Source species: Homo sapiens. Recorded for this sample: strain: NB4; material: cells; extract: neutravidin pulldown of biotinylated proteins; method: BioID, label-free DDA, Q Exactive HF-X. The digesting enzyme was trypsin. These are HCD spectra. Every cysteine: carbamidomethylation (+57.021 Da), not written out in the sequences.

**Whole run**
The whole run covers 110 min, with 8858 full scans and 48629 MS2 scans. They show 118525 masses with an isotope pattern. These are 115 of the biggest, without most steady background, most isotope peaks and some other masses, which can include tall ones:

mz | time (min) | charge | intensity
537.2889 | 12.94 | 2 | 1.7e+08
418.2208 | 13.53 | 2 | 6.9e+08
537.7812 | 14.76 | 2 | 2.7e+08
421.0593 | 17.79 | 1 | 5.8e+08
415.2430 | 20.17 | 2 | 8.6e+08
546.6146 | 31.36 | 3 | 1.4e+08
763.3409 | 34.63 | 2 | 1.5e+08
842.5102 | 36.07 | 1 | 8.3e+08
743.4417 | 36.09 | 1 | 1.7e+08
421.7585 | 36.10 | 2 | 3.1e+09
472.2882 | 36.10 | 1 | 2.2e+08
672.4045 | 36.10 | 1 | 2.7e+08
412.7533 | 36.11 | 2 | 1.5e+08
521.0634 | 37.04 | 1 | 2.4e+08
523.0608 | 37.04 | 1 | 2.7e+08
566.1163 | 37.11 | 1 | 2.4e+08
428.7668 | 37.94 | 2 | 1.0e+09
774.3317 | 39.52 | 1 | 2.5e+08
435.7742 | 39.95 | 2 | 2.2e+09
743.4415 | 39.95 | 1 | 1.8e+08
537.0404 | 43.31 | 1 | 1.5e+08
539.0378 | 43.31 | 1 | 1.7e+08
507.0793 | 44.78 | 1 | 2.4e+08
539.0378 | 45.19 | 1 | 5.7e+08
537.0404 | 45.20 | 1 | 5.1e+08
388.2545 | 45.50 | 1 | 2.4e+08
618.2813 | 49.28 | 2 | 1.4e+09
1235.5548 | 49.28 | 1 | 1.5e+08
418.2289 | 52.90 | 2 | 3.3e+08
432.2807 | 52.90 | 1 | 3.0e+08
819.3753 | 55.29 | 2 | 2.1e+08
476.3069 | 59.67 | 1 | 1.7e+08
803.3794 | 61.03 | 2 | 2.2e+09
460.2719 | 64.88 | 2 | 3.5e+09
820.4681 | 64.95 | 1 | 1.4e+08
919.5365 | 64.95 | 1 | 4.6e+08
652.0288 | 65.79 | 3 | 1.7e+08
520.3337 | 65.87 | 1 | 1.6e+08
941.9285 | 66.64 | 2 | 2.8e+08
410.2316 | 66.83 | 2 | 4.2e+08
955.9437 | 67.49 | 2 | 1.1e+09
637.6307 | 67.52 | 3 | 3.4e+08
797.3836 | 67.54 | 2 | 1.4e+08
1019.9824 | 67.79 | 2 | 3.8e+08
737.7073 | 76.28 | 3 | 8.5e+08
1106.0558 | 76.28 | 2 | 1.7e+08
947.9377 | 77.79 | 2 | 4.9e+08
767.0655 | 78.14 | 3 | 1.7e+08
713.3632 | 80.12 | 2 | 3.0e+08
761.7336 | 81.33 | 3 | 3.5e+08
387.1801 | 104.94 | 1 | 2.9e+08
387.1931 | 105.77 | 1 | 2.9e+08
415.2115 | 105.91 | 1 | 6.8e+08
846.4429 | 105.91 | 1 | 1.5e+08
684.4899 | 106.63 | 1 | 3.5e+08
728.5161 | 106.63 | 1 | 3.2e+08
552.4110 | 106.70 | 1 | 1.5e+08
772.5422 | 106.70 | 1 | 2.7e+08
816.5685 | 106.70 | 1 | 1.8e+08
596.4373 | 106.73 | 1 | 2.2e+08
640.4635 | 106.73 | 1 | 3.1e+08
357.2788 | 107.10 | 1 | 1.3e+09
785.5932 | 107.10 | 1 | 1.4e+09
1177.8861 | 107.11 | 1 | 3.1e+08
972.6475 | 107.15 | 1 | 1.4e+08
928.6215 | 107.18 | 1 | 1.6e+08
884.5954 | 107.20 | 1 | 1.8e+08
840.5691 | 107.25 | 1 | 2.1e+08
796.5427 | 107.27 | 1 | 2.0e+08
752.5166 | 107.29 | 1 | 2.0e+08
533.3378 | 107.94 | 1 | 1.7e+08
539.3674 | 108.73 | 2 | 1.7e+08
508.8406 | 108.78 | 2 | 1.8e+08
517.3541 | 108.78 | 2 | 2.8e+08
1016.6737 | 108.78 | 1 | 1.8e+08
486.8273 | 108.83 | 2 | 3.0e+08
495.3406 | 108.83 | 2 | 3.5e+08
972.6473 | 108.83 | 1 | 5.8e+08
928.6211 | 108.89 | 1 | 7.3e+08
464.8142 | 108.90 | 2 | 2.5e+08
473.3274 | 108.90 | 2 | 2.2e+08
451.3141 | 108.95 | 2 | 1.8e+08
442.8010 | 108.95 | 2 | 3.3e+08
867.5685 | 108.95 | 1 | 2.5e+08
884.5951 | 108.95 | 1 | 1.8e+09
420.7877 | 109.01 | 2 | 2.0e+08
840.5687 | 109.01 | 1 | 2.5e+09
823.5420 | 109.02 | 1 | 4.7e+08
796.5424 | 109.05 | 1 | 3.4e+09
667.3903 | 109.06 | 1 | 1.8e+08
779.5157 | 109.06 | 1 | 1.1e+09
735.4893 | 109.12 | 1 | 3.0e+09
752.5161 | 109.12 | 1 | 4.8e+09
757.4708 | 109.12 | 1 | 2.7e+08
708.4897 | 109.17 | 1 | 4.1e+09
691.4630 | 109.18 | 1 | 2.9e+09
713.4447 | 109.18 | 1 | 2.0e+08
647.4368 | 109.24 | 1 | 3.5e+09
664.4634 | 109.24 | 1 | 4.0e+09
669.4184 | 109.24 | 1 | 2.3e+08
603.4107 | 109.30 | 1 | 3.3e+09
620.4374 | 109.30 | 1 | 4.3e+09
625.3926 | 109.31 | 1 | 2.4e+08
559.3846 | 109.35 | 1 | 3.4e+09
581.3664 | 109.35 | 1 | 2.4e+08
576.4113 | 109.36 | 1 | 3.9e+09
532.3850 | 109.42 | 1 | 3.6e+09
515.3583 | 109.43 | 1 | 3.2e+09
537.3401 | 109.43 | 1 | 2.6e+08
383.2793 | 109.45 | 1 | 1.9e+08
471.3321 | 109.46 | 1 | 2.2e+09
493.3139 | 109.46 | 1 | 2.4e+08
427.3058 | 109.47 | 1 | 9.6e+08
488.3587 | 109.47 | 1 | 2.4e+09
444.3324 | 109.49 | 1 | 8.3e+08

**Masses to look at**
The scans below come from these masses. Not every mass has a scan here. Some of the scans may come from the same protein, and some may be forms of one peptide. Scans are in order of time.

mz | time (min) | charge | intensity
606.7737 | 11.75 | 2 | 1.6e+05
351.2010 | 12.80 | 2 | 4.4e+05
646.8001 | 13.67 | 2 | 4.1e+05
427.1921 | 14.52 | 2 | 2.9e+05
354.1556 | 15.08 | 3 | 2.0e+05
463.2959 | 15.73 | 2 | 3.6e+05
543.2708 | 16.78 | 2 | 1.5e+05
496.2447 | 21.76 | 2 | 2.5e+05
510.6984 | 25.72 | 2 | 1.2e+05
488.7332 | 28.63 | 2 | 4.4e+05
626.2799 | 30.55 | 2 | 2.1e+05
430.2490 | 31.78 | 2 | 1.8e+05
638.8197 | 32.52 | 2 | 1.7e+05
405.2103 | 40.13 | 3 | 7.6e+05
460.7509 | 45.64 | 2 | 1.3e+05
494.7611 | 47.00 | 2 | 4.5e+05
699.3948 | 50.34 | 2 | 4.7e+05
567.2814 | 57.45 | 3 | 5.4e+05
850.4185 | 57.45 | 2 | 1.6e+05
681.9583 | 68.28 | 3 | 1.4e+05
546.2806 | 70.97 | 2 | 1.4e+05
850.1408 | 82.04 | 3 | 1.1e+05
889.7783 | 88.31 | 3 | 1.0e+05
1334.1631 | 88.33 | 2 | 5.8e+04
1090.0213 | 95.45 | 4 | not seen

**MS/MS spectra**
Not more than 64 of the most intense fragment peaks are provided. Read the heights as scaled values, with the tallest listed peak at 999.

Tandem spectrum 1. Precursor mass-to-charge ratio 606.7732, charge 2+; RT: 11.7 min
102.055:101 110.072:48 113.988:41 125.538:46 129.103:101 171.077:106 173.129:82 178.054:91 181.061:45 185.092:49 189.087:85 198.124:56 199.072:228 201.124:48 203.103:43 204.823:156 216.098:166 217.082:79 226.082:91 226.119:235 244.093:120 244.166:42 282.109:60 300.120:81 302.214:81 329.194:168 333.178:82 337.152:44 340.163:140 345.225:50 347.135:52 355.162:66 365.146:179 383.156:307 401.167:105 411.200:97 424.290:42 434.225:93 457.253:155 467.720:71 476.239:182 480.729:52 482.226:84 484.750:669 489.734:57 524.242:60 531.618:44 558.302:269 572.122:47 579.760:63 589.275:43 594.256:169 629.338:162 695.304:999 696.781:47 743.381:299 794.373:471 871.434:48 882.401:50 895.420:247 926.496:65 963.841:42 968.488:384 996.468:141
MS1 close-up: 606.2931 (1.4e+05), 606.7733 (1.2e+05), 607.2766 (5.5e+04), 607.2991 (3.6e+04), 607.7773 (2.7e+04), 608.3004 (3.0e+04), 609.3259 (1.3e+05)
Leading candidate: ESTTVTCTGEK [99%]
Source protein: PHD finger protein 3 (PHF3, Q92576)
Identified fragments: 333.178 y3 | 434.225 y4 | 594.256 y5 | 695.304 y6 | 794.373 y7 | 895.420 y8 | 996.468 y9 | 217.082 b2 | 129.103 y1-H2O | 489.734 y9-H2O++ | 199.072 b2-H2O | 300.120 b3-H2O | 401.167 b4-H2O | 102.055 a1 | 189.087 a2
Likely interfering peptide: NEPQNATGAPGR (2+, m/z 606.29): 244.093 b2 | 329.194 y3 | 457.253 y5 | 558.302 y6 | 629.338 y7 | 743.381 y8 | 871.434 y9 | 968.488 y10

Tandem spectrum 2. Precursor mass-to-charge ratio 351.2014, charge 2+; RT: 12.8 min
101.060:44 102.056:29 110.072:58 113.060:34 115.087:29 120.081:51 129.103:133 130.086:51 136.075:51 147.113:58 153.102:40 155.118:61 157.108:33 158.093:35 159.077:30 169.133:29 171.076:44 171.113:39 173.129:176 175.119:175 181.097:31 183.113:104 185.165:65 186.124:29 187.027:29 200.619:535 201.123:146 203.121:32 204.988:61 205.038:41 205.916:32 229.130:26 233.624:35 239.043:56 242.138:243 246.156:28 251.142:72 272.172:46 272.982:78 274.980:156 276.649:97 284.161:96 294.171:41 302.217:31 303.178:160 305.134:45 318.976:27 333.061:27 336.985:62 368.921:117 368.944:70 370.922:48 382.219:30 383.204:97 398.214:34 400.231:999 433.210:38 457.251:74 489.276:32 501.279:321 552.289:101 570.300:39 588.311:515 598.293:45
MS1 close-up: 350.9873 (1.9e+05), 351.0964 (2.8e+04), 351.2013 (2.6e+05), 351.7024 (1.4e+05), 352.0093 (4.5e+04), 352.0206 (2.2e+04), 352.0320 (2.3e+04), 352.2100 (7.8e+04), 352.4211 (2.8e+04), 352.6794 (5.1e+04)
Leading candidate: LSTPGAR [99%]
Source protein: DNA replication licensing factor MCM6 (MCM6, Q14566)
Identified fragments: 175.119 y1 | 246.156 y2 | 303.178 y3 | 400.231 y4 | 200.619 y4++ | 501.279 y5 | 251.142 y5++ | 588.311 y6 | 201.123 b2 | 157.108 y1-H2O | 158.093 y1-NH3 | 229.130 y2-NH3 | 382.219 y4-H2O | 383.204 y4-NH3 | 242.138 y5-H2O++ | 570.300 y6-H2O | 183.113 b2-H2O | 284.161 b3-H2O | 173.129 a2

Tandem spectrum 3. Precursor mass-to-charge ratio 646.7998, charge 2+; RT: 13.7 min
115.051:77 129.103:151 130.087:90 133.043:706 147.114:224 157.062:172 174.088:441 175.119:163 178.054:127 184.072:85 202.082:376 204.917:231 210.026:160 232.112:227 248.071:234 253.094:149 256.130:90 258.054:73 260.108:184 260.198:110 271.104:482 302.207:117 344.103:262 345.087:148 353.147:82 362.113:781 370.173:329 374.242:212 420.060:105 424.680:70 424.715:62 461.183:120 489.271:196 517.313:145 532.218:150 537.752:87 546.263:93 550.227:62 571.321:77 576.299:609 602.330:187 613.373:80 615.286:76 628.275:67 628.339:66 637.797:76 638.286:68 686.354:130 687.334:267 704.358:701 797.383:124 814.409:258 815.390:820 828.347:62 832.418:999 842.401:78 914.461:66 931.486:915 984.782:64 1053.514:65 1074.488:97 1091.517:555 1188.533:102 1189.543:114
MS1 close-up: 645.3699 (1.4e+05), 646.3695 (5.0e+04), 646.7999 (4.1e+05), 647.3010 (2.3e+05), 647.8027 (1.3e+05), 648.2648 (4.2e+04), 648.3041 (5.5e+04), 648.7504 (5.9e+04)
Leading candidate: NSCVQQSDNLK [99%]
Source protein: PHD finger protein 3 (PHF3, Q92576)
Identified fragments: 147.114 y1 | 260.198 y2 | 374.242 y3 | 489.271 y4 | 576.299 y5 | 704.358 y6 | 832.418 y7 | 931.486 y8 | 1091.517 y9 | 546.263 y9++ | 202.082 b2 | 362.113 b3 | 461.183 b4 | 129.103 y1-H2O | 130.087 y1-NH3 | 686.354 y6-H2O | 687.334 y6-NH3 | 814.409 y7-H2O | 815.390 y7-NH3 | 914.461 y8-NH3 | 1074.488 y9-NH3 | 537.752 y9-NH3++ | 184.072 b2-H2O | 344.103 b3-H2O | 345.087 b3-NH3 | 174.088 a2 | 637.797 prec-H2O++ | 638.286 prec-NH3++ | 232.112 internal CV-CO | 248.071 internal SC | 260.108 internal CV | 133.043 Imm-C(cam)

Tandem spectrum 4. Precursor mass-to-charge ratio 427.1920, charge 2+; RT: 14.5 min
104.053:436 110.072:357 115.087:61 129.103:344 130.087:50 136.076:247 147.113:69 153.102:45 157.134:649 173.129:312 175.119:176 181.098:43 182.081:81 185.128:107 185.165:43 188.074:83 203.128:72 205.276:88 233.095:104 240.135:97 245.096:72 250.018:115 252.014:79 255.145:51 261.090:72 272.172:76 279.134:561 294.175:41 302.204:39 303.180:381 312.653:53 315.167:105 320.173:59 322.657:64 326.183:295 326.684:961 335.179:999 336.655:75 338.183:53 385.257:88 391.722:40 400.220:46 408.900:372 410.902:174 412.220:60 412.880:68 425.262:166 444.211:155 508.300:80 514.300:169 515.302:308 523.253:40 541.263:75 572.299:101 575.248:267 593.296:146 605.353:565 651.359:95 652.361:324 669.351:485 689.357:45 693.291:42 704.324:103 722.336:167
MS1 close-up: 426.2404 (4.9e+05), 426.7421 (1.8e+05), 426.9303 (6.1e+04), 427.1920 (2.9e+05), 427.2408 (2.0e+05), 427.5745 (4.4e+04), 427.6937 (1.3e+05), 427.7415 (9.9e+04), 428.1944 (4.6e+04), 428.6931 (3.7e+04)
Leading candidate: MEKGEPY [85%]
Source protein: SWI/SNF-related matrix-associated actin-dependent regulator of chromatin subfamily E member 1 (SMARCE1, Q969G3)
Identified fragments: 182.081 y1 | 279.134 y2 | 593.296 y5 | 722.336 y6 | 261.090 b2 | 575.248 b5 | 336.655 b6++ | 704.324 y6-H2O | 233.095 a2 | 104.053 Imm-M | 136.076 Imm-Y

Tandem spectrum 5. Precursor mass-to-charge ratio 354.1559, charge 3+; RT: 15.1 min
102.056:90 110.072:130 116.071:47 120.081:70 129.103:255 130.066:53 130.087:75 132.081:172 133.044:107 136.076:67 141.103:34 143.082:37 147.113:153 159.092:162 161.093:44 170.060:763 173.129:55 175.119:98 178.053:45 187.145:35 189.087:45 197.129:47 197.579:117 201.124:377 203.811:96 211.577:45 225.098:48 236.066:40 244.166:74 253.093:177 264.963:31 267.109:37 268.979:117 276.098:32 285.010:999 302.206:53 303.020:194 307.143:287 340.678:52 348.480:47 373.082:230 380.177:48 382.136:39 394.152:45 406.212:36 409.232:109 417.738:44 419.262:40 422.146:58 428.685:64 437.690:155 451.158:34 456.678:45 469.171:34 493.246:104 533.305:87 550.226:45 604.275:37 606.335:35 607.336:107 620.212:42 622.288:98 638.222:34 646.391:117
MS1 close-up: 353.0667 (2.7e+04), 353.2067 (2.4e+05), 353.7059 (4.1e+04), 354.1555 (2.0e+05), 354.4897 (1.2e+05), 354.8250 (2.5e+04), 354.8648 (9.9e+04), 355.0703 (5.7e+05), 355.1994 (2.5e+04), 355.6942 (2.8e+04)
Leading candidate: WDHESVCK [99%]
Source protein: Luc7-like protein 3 (LUC7L3, O95232)
Identified fragments: 147.113 y1 | 307.143 y2 | 406.212 y3 | 493.246 y4 | 622.288 y5 | 380.177 y6++ | 437.690 y7++ | 129.103 y1-H2O | 130.087 y1-NH3 | 604.275 y5-H2O | 428.685 y7-H2O++ | 348.480 prec-NH3+++ | 102.056 Imm-E | 110.072 Imm-H | 133.044 Imm-C(cam) | 159.092 Imm-W

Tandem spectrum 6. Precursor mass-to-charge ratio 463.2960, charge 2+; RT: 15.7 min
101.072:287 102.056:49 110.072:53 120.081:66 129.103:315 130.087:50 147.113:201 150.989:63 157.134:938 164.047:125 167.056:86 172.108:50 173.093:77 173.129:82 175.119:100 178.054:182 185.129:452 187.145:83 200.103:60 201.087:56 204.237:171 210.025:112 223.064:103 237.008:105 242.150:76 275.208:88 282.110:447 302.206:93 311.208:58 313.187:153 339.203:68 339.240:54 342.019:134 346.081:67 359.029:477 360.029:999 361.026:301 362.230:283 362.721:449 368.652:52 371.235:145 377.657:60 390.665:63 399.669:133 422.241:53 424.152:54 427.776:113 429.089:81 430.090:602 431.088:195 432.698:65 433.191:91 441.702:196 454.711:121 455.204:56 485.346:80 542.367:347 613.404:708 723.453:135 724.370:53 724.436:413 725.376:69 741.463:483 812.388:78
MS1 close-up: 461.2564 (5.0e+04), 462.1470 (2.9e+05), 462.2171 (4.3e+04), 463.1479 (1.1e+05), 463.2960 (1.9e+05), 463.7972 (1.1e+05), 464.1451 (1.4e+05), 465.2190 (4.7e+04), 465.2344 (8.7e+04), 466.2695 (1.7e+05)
Leading candidate: ALQAGPLKK [99%]
Source protein: Proline-rich protein 11 (PRR11, Q96HE9)
Identified fragments: 147.113 y1 | 275.208 y2 | 485.346 y4 | 542.367 y5 | 613.404 y6 | 741.463 y7 | 371.235 y7++ | 427.776 y8++ | 185.129 b2 | 313.187 b3 | 129.103 y1-H2O | 130.087 y1-NH3 | 724.436 y7-NH3 | 362.721 y7-NH3++ | 157.134 a2 | 339.203 internal AGPL | 339.240 internal PLK | 101.072 Imm-Q

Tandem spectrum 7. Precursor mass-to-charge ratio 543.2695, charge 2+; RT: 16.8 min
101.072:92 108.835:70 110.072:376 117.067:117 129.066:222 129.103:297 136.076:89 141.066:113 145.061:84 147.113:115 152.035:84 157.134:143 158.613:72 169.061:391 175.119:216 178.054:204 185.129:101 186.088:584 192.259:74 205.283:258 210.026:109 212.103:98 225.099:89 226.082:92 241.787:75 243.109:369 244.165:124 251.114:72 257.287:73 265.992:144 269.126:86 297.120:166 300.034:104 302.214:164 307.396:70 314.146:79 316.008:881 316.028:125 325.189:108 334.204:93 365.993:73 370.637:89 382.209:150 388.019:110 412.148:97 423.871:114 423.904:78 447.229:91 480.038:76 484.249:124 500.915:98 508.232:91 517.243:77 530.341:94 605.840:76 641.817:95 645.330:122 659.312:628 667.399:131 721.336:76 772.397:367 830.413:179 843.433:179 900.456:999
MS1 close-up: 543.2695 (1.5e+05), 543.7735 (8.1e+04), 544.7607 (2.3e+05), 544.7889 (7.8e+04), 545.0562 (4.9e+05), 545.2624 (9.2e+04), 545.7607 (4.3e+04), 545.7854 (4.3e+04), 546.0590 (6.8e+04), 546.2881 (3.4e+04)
Leading candidate: GQGALDPNGTR [99%]
Source protein: Chromobox protein homolog 8 (CBX8, Q9HC52)
Identified fragments: 175.119 y1 | 447.229 y4 | 659.312 y6 | 772.397 y7 | 843.433 y8 | 900.456 y9 | 186.088 b2 | 243.109 b3 | 314.146 b4 | 169.061 b2-NH3 | 225.099 b3-H2O | 226.082 b3-NH3 | 297.120 b4-NH3 | 269.126 internal PNG | 101.072 Imm-Q

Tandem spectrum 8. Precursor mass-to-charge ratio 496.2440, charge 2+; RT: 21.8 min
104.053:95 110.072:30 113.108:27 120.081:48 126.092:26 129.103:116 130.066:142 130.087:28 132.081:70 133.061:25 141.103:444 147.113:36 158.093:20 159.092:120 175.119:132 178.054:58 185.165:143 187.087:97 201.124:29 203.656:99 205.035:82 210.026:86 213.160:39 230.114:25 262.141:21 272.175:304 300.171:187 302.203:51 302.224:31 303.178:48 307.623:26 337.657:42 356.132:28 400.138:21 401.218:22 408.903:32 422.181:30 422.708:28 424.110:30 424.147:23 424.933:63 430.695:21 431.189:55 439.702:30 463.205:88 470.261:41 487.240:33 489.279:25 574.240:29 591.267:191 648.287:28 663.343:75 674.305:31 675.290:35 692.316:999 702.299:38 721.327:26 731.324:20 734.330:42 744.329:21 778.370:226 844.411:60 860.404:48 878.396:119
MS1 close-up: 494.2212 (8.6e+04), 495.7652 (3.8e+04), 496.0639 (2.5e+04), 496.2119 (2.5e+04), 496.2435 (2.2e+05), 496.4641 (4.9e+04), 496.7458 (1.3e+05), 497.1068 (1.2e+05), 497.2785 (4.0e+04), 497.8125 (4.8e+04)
Leading candidate: LWTQCQR [99%]
Source protein: DNA polymerase delta catalytic subunit (POLD1, P28340)
Identified fragments: 175.119 y1 | 303.178 y2 | 463.205 y3 | 591.267 y4 | 692.316 y5 | 878.396 y6 | 439.702 y6++ | 300.171 b2 | 401.218 b3 | 158.093 y1-NH3 | 574.240 y4-NH3 | 674.305 y5-H2O | 675.290 y5-NH3 | 337.657 y5-H2O++ | 430.695 y6-H2O++ | 431.189 y6-NH3++ | 272.175 a2 | 487.240 prec-H2O++ | 230.114 internal TQ | 159.092 Imm-W

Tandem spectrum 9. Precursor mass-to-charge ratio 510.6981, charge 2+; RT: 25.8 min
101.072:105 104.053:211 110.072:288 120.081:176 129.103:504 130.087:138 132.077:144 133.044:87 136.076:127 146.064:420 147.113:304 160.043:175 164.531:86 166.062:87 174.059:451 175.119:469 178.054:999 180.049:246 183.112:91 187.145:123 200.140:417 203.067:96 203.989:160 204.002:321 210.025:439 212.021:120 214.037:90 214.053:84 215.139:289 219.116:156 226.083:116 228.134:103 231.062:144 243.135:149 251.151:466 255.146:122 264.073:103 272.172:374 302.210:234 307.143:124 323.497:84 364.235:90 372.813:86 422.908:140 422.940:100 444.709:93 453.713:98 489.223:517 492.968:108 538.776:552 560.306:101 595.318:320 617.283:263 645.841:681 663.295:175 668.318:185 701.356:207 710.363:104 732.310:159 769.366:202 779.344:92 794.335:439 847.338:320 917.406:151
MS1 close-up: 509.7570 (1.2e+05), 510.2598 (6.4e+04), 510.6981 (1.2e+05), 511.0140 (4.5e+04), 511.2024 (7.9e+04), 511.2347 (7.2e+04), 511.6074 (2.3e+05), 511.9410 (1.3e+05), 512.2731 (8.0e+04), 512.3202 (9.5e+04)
Leading candidate: (+42.01)-MDDQGCPR [99%]
Source protein: CDK-activating kinase assembly factor MAT1 (MNAT1, P51948)
Identified fragments: 175.119 y1 | 272.172 y2 | 489.223 y4 | 617.283 y5 | 732.310 y6 | 847.338 y7 | 174.059 b1 | 255.146 y2-NH3 | 146.064 a1 | 101.072 Imm-Q | 104.053 Imm-M | 133.044 Imm-C(cam)

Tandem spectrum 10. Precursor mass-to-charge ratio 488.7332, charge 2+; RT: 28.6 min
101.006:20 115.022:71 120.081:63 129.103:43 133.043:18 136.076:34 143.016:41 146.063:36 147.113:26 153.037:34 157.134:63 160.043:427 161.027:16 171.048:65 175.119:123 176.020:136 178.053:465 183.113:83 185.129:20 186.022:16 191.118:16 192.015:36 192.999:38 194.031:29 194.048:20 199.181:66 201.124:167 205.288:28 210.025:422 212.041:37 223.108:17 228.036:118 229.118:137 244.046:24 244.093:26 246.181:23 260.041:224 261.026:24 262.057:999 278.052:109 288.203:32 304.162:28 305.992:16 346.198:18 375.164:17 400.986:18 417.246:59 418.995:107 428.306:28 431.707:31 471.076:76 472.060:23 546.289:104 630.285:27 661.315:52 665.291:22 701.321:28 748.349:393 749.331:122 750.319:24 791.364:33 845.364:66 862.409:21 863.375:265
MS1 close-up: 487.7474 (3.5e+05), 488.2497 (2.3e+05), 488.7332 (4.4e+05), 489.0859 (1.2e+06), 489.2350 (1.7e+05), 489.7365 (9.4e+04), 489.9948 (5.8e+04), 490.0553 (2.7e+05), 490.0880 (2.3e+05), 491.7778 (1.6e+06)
Leading candidate: LDSDELER [99%]
Source protein: RNA-binding protein 39 (RBM39, Q14498)
Identified fragments: 175.119 y1 | 304.162 y2 | 417.246 y3 | 546.289 y4 | 661.315 y5 | 748.349 y6 | 863.375 y7 | 229.118 b2 | 845.364 y7-H2O | 201.124 a2

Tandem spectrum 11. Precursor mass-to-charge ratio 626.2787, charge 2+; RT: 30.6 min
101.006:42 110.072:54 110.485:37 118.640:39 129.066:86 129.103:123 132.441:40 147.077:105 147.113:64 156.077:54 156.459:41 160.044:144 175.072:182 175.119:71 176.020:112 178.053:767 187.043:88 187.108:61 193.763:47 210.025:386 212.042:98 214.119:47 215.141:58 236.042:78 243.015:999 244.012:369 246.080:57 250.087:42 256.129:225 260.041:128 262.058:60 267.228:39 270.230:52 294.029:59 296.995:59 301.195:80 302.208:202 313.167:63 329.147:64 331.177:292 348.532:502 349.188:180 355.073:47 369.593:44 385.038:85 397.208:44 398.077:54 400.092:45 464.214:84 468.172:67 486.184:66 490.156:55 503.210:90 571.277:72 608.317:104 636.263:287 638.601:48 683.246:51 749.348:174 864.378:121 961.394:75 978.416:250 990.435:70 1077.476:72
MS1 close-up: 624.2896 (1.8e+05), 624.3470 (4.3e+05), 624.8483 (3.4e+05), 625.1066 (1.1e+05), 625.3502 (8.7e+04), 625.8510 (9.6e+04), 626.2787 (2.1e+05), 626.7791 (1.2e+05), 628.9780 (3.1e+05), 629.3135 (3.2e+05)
Leading candidate: unassigned

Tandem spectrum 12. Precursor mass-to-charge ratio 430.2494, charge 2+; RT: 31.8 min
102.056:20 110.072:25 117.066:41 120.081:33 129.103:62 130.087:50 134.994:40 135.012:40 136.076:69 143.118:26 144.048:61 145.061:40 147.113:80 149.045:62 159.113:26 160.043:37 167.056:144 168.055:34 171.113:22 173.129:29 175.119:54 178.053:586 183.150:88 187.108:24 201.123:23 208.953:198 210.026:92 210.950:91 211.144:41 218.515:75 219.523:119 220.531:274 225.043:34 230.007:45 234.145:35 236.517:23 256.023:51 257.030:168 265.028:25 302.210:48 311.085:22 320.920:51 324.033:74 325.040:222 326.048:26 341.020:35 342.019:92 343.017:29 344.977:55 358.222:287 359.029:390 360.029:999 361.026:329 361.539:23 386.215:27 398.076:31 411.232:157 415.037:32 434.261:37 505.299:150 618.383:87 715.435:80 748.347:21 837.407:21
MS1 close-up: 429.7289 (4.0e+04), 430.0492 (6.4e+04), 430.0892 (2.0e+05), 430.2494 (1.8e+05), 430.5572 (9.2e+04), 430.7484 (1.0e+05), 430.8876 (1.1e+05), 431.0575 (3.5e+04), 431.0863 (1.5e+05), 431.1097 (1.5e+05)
Leading candidate: GSPLASISK [90%]
Source protein: Histone-lysine N-methyltransferase, H3 lysine-36 specific (NSD1, Q96L73)
Identified fragments: 147.113 y1 | 234.145 y2 | 434.261 y4 | 505.299 y5 | 618.383 y6 | 715.435 y7 | 358.222 y7++ | 145.061 b2 | 129.103 y1-H2O | 130.087 y1-NH3 | 117.066 a2

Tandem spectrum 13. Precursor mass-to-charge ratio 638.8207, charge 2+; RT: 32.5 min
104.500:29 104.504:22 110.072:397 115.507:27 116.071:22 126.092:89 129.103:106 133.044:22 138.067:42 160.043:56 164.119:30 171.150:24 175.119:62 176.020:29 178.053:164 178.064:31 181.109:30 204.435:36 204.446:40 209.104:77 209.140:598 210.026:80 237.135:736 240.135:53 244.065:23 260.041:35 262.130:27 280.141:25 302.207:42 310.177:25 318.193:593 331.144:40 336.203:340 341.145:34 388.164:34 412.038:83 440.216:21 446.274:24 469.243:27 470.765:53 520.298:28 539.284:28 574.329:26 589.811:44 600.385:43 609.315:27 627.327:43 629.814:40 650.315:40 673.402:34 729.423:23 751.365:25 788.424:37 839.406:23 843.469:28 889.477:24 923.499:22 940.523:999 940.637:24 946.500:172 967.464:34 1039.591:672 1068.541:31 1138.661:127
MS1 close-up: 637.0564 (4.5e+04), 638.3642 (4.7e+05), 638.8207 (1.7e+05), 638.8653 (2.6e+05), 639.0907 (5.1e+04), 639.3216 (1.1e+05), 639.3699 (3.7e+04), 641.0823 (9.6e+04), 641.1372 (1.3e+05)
Leading candidate: HAAFVTPDQKY [80%]
Source protein: Myb-related protein B (MYBL2, P10244), if the peptide is right
Identified fragments: 310.177 y2 | 650.315 y5 | 751.365 y6 | 1068.541 y9 | 209.104 b2 | 280.141 b3 | 627.327 b6 | 839.406 b8 | 967.464 b9 | 262.130 b3-H2O | 609.315 b6-H2O | 181.109 a2 | 629.814 prec-H2O++ | 110.072 Imm-H

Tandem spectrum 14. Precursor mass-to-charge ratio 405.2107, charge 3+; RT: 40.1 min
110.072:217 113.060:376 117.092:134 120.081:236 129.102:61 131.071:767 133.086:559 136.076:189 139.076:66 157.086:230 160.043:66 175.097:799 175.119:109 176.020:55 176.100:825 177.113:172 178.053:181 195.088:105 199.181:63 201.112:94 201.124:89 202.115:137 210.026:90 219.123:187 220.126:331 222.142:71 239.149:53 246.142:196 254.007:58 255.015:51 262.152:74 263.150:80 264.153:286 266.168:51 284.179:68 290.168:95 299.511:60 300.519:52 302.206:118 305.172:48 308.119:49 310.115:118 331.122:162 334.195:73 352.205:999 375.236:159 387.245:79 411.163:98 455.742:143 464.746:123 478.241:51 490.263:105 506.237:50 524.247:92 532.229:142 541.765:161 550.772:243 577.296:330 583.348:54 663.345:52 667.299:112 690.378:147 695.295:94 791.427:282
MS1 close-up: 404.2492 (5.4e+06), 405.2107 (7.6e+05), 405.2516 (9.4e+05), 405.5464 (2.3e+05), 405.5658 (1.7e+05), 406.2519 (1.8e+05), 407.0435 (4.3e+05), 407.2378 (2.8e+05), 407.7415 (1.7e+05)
Leading candidate: LDGHTISDLSR [99%]
Source protein: Myb-related protein B (MYBL2, P10244)
Identified fragments: 175.119 y1 | 262.152 y2 | 375.236 y3 | 490.263 y4 | 577.296 y5 | 690.378 y6 | 791.427 y7 | 464.746 y8++ | 550.772 y10++ | 524.247 b5 | 455.742 y8-H2O++ | 541.765 y10-H2O++ | 506.237 b5-H2O | 201.124 a2 | 310.115 internal DGH | 411.163 internal DGHT | 110.072 Imm-H

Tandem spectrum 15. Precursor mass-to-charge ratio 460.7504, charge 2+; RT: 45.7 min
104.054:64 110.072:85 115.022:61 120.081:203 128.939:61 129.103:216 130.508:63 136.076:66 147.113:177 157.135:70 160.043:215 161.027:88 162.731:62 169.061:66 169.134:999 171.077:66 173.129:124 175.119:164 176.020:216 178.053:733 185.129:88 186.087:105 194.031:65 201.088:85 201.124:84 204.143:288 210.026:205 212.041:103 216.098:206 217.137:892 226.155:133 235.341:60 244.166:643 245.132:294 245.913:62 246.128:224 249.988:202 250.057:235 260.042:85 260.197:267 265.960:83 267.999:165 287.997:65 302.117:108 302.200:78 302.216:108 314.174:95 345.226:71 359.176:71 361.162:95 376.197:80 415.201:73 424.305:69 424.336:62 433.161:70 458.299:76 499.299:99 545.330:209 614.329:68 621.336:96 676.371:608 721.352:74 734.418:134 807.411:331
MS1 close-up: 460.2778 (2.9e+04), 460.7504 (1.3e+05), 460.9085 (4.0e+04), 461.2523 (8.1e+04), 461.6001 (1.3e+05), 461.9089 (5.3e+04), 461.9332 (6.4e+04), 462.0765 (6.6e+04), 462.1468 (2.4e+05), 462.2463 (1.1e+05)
Leading candidate: LMMSTLPK [99%]
Source protein: Myb-related protein B (MYBL2, P10244)
Identified fragments: 147.113 y1 | 244.166 y2 | 458.299 y4 | 545.330 y5 | 676.371 y6 | 807.411 y7 | 245.132 b2 | 129.103 y1-H2O | 226.155 y2-H2O | 217.137 a2 | 104.054 Imm-M

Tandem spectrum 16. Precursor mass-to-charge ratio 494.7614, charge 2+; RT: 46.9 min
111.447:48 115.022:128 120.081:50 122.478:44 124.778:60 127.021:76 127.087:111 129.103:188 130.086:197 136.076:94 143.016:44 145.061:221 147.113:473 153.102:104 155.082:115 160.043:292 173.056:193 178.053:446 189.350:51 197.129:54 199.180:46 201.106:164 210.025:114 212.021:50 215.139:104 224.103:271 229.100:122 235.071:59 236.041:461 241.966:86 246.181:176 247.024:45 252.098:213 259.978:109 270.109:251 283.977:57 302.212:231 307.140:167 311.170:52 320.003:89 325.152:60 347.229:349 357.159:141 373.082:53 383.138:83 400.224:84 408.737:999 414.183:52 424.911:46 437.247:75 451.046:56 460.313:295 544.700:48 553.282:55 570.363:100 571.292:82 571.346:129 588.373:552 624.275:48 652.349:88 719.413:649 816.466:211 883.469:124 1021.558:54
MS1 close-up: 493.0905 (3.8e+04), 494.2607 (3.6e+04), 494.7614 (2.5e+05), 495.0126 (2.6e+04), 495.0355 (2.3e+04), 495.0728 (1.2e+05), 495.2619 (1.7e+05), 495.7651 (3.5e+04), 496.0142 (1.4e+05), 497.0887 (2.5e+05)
Leading candidate: DGPMQITVK [99%]
Source protein: Proline-rich protein 11 (PRR11, Q96HE9)
Identified fragments: 147.113 y1 | 246.181 y2 | 347.229 y3 | 460.313 y4 | 588.373 y5 | 719.413 y6 | 816.466 y7 | 408.737 y7++ | 437.247 y8++ | 173.056 b2 | 270.109 b3 | 129.103 y1-H2O | 130.086 y1-NH3 | 570.363 y5-H2O | 571.346 y5-NH3 | 400.224 y7-NH3++ | 252.098 b3-H2O | 383.138 b4-H2O | 624.275 b6-H2O | 145.061 a2 | 127.087 internal GP-CO | 155.082 internal GP | 197.129 internal IT-H2O | 201.106 internal PM-CO | 215.139 internal IT | 229.100 internal PM | 357.159 internal PMQ | 414.183 internal GPMQ | 571.292 internal PMQIT

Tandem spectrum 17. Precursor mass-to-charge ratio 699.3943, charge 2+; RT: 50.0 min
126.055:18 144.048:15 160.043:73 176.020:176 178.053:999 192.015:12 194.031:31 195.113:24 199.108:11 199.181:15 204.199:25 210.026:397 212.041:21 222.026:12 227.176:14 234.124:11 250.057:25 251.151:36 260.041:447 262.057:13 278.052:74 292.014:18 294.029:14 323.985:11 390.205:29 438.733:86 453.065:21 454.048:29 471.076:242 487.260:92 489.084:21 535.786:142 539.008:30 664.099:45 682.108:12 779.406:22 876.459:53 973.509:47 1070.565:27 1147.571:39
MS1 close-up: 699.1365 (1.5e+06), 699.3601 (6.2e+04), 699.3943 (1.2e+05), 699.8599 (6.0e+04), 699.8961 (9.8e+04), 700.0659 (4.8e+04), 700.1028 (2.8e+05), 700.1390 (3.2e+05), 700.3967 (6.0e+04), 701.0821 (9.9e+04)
Leading candidate: LITPPPPPPSPER [90%]
Source protein: Proline-rich protein 11 (PRR11, Q96HE9)
Identified fragments: 779.406 y7 | 390.205 y7++ | 876.459 y8 | 438.733 y8++ | 973.509 y9 | 487.260 y9++ | 1070.565 y10 | 535.786 y10++ | 227.176 b2 | 199.181 a2

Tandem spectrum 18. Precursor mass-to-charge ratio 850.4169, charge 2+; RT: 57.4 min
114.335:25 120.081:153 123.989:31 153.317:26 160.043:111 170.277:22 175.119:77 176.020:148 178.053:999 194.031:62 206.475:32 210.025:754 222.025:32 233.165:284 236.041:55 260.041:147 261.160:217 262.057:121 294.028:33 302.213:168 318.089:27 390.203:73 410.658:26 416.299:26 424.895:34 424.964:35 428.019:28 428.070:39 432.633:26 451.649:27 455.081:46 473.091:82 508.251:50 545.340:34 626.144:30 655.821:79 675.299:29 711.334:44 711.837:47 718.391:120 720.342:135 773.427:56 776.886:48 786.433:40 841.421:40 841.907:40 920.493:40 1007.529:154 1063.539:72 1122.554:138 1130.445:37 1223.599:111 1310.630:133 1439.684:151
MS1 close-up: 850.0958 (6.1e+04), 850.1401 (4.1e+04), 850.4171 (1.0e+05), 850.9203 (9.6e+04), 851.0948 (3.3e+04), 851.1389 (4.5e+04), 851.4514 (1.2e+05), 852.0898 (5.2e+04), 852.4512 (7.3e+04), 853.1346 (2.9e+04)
Leading candidate: FLESTDSFNNELKR [99%]
Source protein: SWI/SNF-related matrix-associated actin-dependent regulator of chromatin subfamily E member 1 (SMARCE1, Q969G3)
Identified fragments: 175.119 y1 | 416.299 y3 | 545.340 y4 | 773.427 y6 | 920.493 y7 | 1007.529 y8 | 1122.554 y9 | 1223.599 y10 | 1310.630 y11 | 655.821 y11++ | 1439.684 y12 | 720.342 y12++ | 776.886 y13++ | 261.160 b2 | 390.203 b3 | 711.334 y12-H2O++ | 711.837 y12-NH3++ | 675.299 b6-H2O | 233.165 a2 | 841.421 prec-H2O++ | 841.907 prec-NH3++ | 120.081 Imm-F

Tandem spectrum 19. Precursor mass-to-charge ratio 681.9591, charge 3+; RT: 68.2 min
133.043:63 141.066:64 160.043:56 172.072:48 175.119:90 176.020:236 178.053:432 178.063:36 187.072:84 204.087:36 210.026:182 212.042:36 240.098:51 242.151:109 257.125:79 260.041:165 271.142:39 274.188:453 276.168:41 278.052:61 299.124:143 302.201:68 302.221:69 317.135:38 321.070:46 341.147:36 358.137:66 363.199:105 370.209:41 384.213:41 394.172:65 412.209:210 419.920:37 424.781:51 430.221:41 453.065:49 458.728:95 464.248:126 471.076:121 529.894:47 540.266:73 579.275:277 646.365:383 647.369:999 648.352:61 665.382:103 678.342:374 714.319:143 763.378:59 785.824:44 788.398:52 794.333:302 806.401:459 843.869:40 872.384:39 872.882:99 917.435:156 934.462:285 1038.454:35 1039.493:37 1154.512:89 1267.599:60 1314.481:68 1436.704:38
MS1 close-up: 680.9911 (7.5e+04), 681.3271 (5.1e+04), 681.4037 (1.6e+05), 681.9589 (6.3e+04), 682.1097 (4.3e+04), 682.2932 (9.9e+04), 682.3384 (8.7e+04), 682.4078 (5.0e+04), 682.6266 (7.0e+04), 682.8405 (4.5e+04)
Leading candidate: ADNGVCCIDEFDKMDVR [99%]
Source protein: DNA replication licensing factor MCM6 (MCM6, Q14566)
Identified fragments: 175.119 y1 | 274.188 y2 | 648.352 y5 | 763.378 y6 | 1039.493 y8 | 1154.512 y9 | 1267.599 y10 | 714.319 y11++ | 794.333 y12++ | 843.869 y13++ | 872.384 y14++ | 187.072 b2 | 358.137 b4 | 785.824 y12-NH3++ | 133.043 Imm-C(cam)

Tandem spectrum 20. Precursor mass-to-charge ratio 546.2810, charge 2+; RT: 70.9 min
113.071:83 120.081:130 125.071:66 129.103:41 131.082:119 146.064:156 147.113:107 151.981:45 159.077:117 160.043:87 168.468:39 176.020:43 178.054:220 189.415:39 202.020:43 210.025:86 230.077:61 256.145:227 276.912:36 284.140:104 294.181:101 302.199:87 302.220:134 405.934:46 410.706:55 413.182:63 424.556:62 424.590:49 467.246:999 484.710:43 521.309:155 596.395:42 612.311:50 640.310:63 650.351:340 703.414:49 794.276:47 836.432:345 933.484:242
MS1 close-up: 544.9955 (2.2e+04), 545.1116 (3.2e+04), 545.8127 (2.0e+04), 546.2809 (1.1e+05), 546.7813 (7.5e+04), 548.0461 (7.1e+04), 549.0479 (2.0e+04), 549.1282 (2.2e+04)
Leading candidate: GTPWEGGLFK [99%]
Source protein: SUMO-conjugating enzyme UBC9 (UBE2I, P63279)
Identified fragments: 147.113 y1 | 294.181 y2 | 521.309 y5 | 650.351 y6 | 836.432 y7 | 933.484 y8 | 467.246 y8++ | 159.077 b2 | 129.103 y1-H2O | 131.082 a2 | 256.145 internal PW-CO | 284.140 internal PW | 413.182 internal PWE | 640.310 internal PWEGGL | 120.081 Imm-F

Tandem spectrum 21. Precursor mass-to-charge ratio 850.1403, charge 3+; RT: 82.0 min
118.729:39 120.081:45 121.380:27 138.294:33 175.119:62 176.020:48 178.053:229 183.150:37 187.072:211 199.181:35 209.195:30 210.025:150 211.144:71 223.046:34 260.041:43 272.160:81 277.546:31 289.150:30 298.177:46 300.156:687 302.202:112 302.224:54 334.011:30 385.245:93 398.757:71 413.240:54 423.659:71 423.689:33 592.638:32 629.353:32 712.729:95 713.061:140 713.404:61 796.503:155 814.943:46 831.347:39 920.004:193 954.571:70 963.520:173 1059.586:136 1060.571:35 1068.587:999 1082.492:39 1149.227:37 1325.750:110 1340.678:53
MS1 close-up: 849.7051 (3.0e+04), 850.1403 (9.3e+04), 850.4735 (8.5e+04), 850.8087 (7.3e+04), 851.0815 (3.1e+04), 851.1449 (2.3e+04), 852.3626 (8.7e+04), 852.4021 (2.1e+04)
Leading candidate: GELIPISPSTEVGGSGIGTPPSVLKR [90%]
Source protein: Myb-related protein B (MYBL2, P10244)
Identified fragments: 175.119 y1 | 796.503 y7 | 398.757 y7++ | 954.571 y9 | 1325.750 y14 | 920.004 y19++ | 963.520 y20++ | 1068.587 y22++ | 187.072 b2 | 300.156 b3 | 413.240 b4 | 1059.586 y22-H2O++ | 272.160 a3 | 385.245 a4 | 183.150 internal IP-CO | 211.144 internal IP | 298.177 internal PIS

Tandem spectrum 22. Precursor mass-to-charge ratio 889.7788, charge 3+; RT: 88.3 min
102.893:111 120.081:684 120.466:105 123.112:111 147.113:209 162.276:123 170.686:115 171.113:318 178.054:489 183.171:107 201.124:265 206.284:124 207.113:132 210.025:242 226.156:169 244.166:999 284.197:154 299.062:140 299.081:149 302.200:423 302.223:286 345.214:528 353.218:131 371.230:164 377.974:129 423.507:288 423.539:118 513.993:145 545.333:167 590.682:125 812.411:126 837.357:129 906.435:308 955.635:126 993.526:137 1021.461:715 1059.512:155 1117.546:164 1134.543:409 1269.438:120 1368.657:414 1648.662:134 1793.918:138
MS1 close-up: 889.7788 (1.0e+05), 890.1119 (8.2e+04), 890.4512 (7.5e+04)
Leading candidate: VALSPVTENSTSLSFLDSCNSLTPK [90%]
Source protein: Myb-related protein B (MYBL2, P10244)
Identified fragments: 147.113 y1 | 244.166 y2 | 345.214 y3 | 545.333 y5 | 906.435 y8 | 1021.461 y9 | 1134.543 y10 | 1368.657 y12 | 171.113 b2 | 284.197 b3 | 371.230 b4 | 226.156 y2-H2O | 353.218 b4-H2O | 201.124 internal LS | 120.081 Imm-F

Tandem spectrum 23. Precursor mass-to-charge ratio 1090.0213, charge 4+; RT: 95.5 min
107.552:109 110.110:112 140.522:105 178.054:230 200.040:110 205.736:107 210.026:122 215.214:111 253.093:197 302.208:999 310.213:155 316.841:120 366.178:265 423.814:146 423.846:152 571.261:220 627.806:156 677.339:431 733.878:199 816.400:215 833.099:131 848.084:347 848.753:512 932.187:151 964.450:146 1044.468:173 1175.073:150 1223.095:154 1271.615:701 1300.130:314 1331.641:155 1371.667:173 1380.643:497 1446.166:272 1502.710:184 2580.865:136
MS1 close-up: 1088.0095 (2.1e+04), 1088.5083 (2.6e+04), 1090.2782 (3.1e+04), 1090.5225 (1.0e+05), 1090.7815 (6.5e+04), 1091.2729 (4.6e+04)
Leading candidate: DHLPPPEEEPLVLMCGPPPMIQ(+0.98)YACLPNLDHVGHPTER [35%]; alternatively DHLPPPEEEPLVLMCGPPPMIQYACLPNLDHVGHPTER selected as M+1 [15%]; alternatively DHLPPPEEEPLVLMCGPPPMIQYACLPN(+0.98)LDHVGHPTER [5%]
Source protein: NADH-cytochrome b5 reductase 3 (CYB5R3, P00387), if the peptide is right
Identified fragments (first sequence): 1371.667 y12 | 1175.073 y20++ | 1380.643 y24++ | 1446.166 y25++ | 964.450 y25+++ | 1502.710 y26++ | 253.093 b2 | 366.178 b3 | 1044.468 b9 | 571.261 b10++ | 627.806 b11++ | 677.339 b12++ | 733.878 b13++ | 310.213 internal PLV

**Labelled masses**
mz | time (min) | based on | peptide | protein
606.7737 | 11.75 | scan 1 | ESTTVTCTGEK | PHF3
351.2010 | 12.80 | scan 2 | LSTPGAR | MCM6
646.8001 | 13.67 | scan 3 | NSCVQQSDNLK | PHF3
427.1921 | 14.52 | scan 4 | MEKGEPY | SMARCE1
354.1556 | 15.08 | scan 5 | WDHESVCK | LUC7L3
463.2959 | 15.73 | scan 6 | ALQAGPLKK | PRR11
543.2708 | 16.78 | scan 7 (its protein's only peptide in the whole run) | GQGALDPNGTR | CBX8 (rests on one peptide)
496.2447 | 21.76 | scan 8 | LWTQCQR | POLD1
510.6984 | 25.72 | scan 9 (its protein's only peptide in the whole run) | (+42.01)-MDDQGCPR | MNAT1 (rests on one peptide)
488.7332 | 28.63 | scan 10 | LDSDELER | RBM39
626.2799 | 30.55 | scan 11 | unassigned | -
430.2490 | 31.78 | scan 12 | GSPLASISK | NSD1
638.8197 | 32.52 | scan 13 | HAAFVTPDQKY (uncertain) | MYBL2, if the peptide is right
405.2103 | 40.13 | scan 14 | LDGHTISDLSR | MYBL2
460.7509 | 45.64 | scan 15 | LMMSTLPK | MYBL2
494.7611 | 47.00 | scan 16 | DGPMQITVK | PRR11
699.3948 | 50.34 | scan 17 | LITPPPPPPSPER | PRR11
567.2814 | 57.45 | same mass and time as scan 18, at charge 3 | FLESTDSFNNELKR | SMARCE1
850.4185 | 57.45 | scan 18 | FLESTDSFNNELKR | SMARCE1
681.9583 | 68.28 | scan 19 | ADNGVCCIDEFDKMDVR | MCM6
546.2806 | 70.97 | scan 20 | GTPWEGGLFK | UBE2I
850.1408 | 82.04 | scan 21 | GELIPISPSTEVGGSGIGTPPSVLKR | MYBL2
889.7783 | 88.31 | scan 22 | VALSPVTENSTSLSFLDSCNSLTPK | MYBL2
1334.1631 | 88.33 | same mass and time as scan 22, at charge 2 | VALSPVTENSTSLSFLDSCNSLTPK | MYBL2
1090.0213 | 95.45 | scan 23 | DHLPPPEEEPLVLMCGPPPMIQ(+0.98)YACLPNLDHVGHPTER (only a guess) | CYB5R3, if the peptide is right

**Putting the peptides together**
- Scans 1 and 3: 2 peptides of PHD finger protein 3 (PHF3, Q92576). These scans cover residues 879-889 and 1707-1717 of its 2039 residues.
- Scans 2 and 19: 2 peptides of DNA replication licensing factor MCM6 (MCM6, Q14566). These scans cover residues 257-263 and 452-468 of its 821 residues.
- Scans 4 and 18: 2 peptides of SWI/SNF-related matrix-associated actin-dependent regulator of chromatin subfamily E member 1 (SMARCE1, Q969G3). These scans cover residues 164-170 and 259-272 of its 411 residues.
- Scans 6, 16 and 17: 3 peptides of Proline-rich protein 11 (PRR11, Q96HE9). These scans cover residues 31-43 and 213-230 of its 360 residues.
- Scans 14, 15, 21 and 22: 4 peptides of Myb-related protein B (MYBL2, P10244). These scans cover residues 373-383, 387-412, 418-442 and 597-604 of its 700 residues. Scan 13 may belong here too.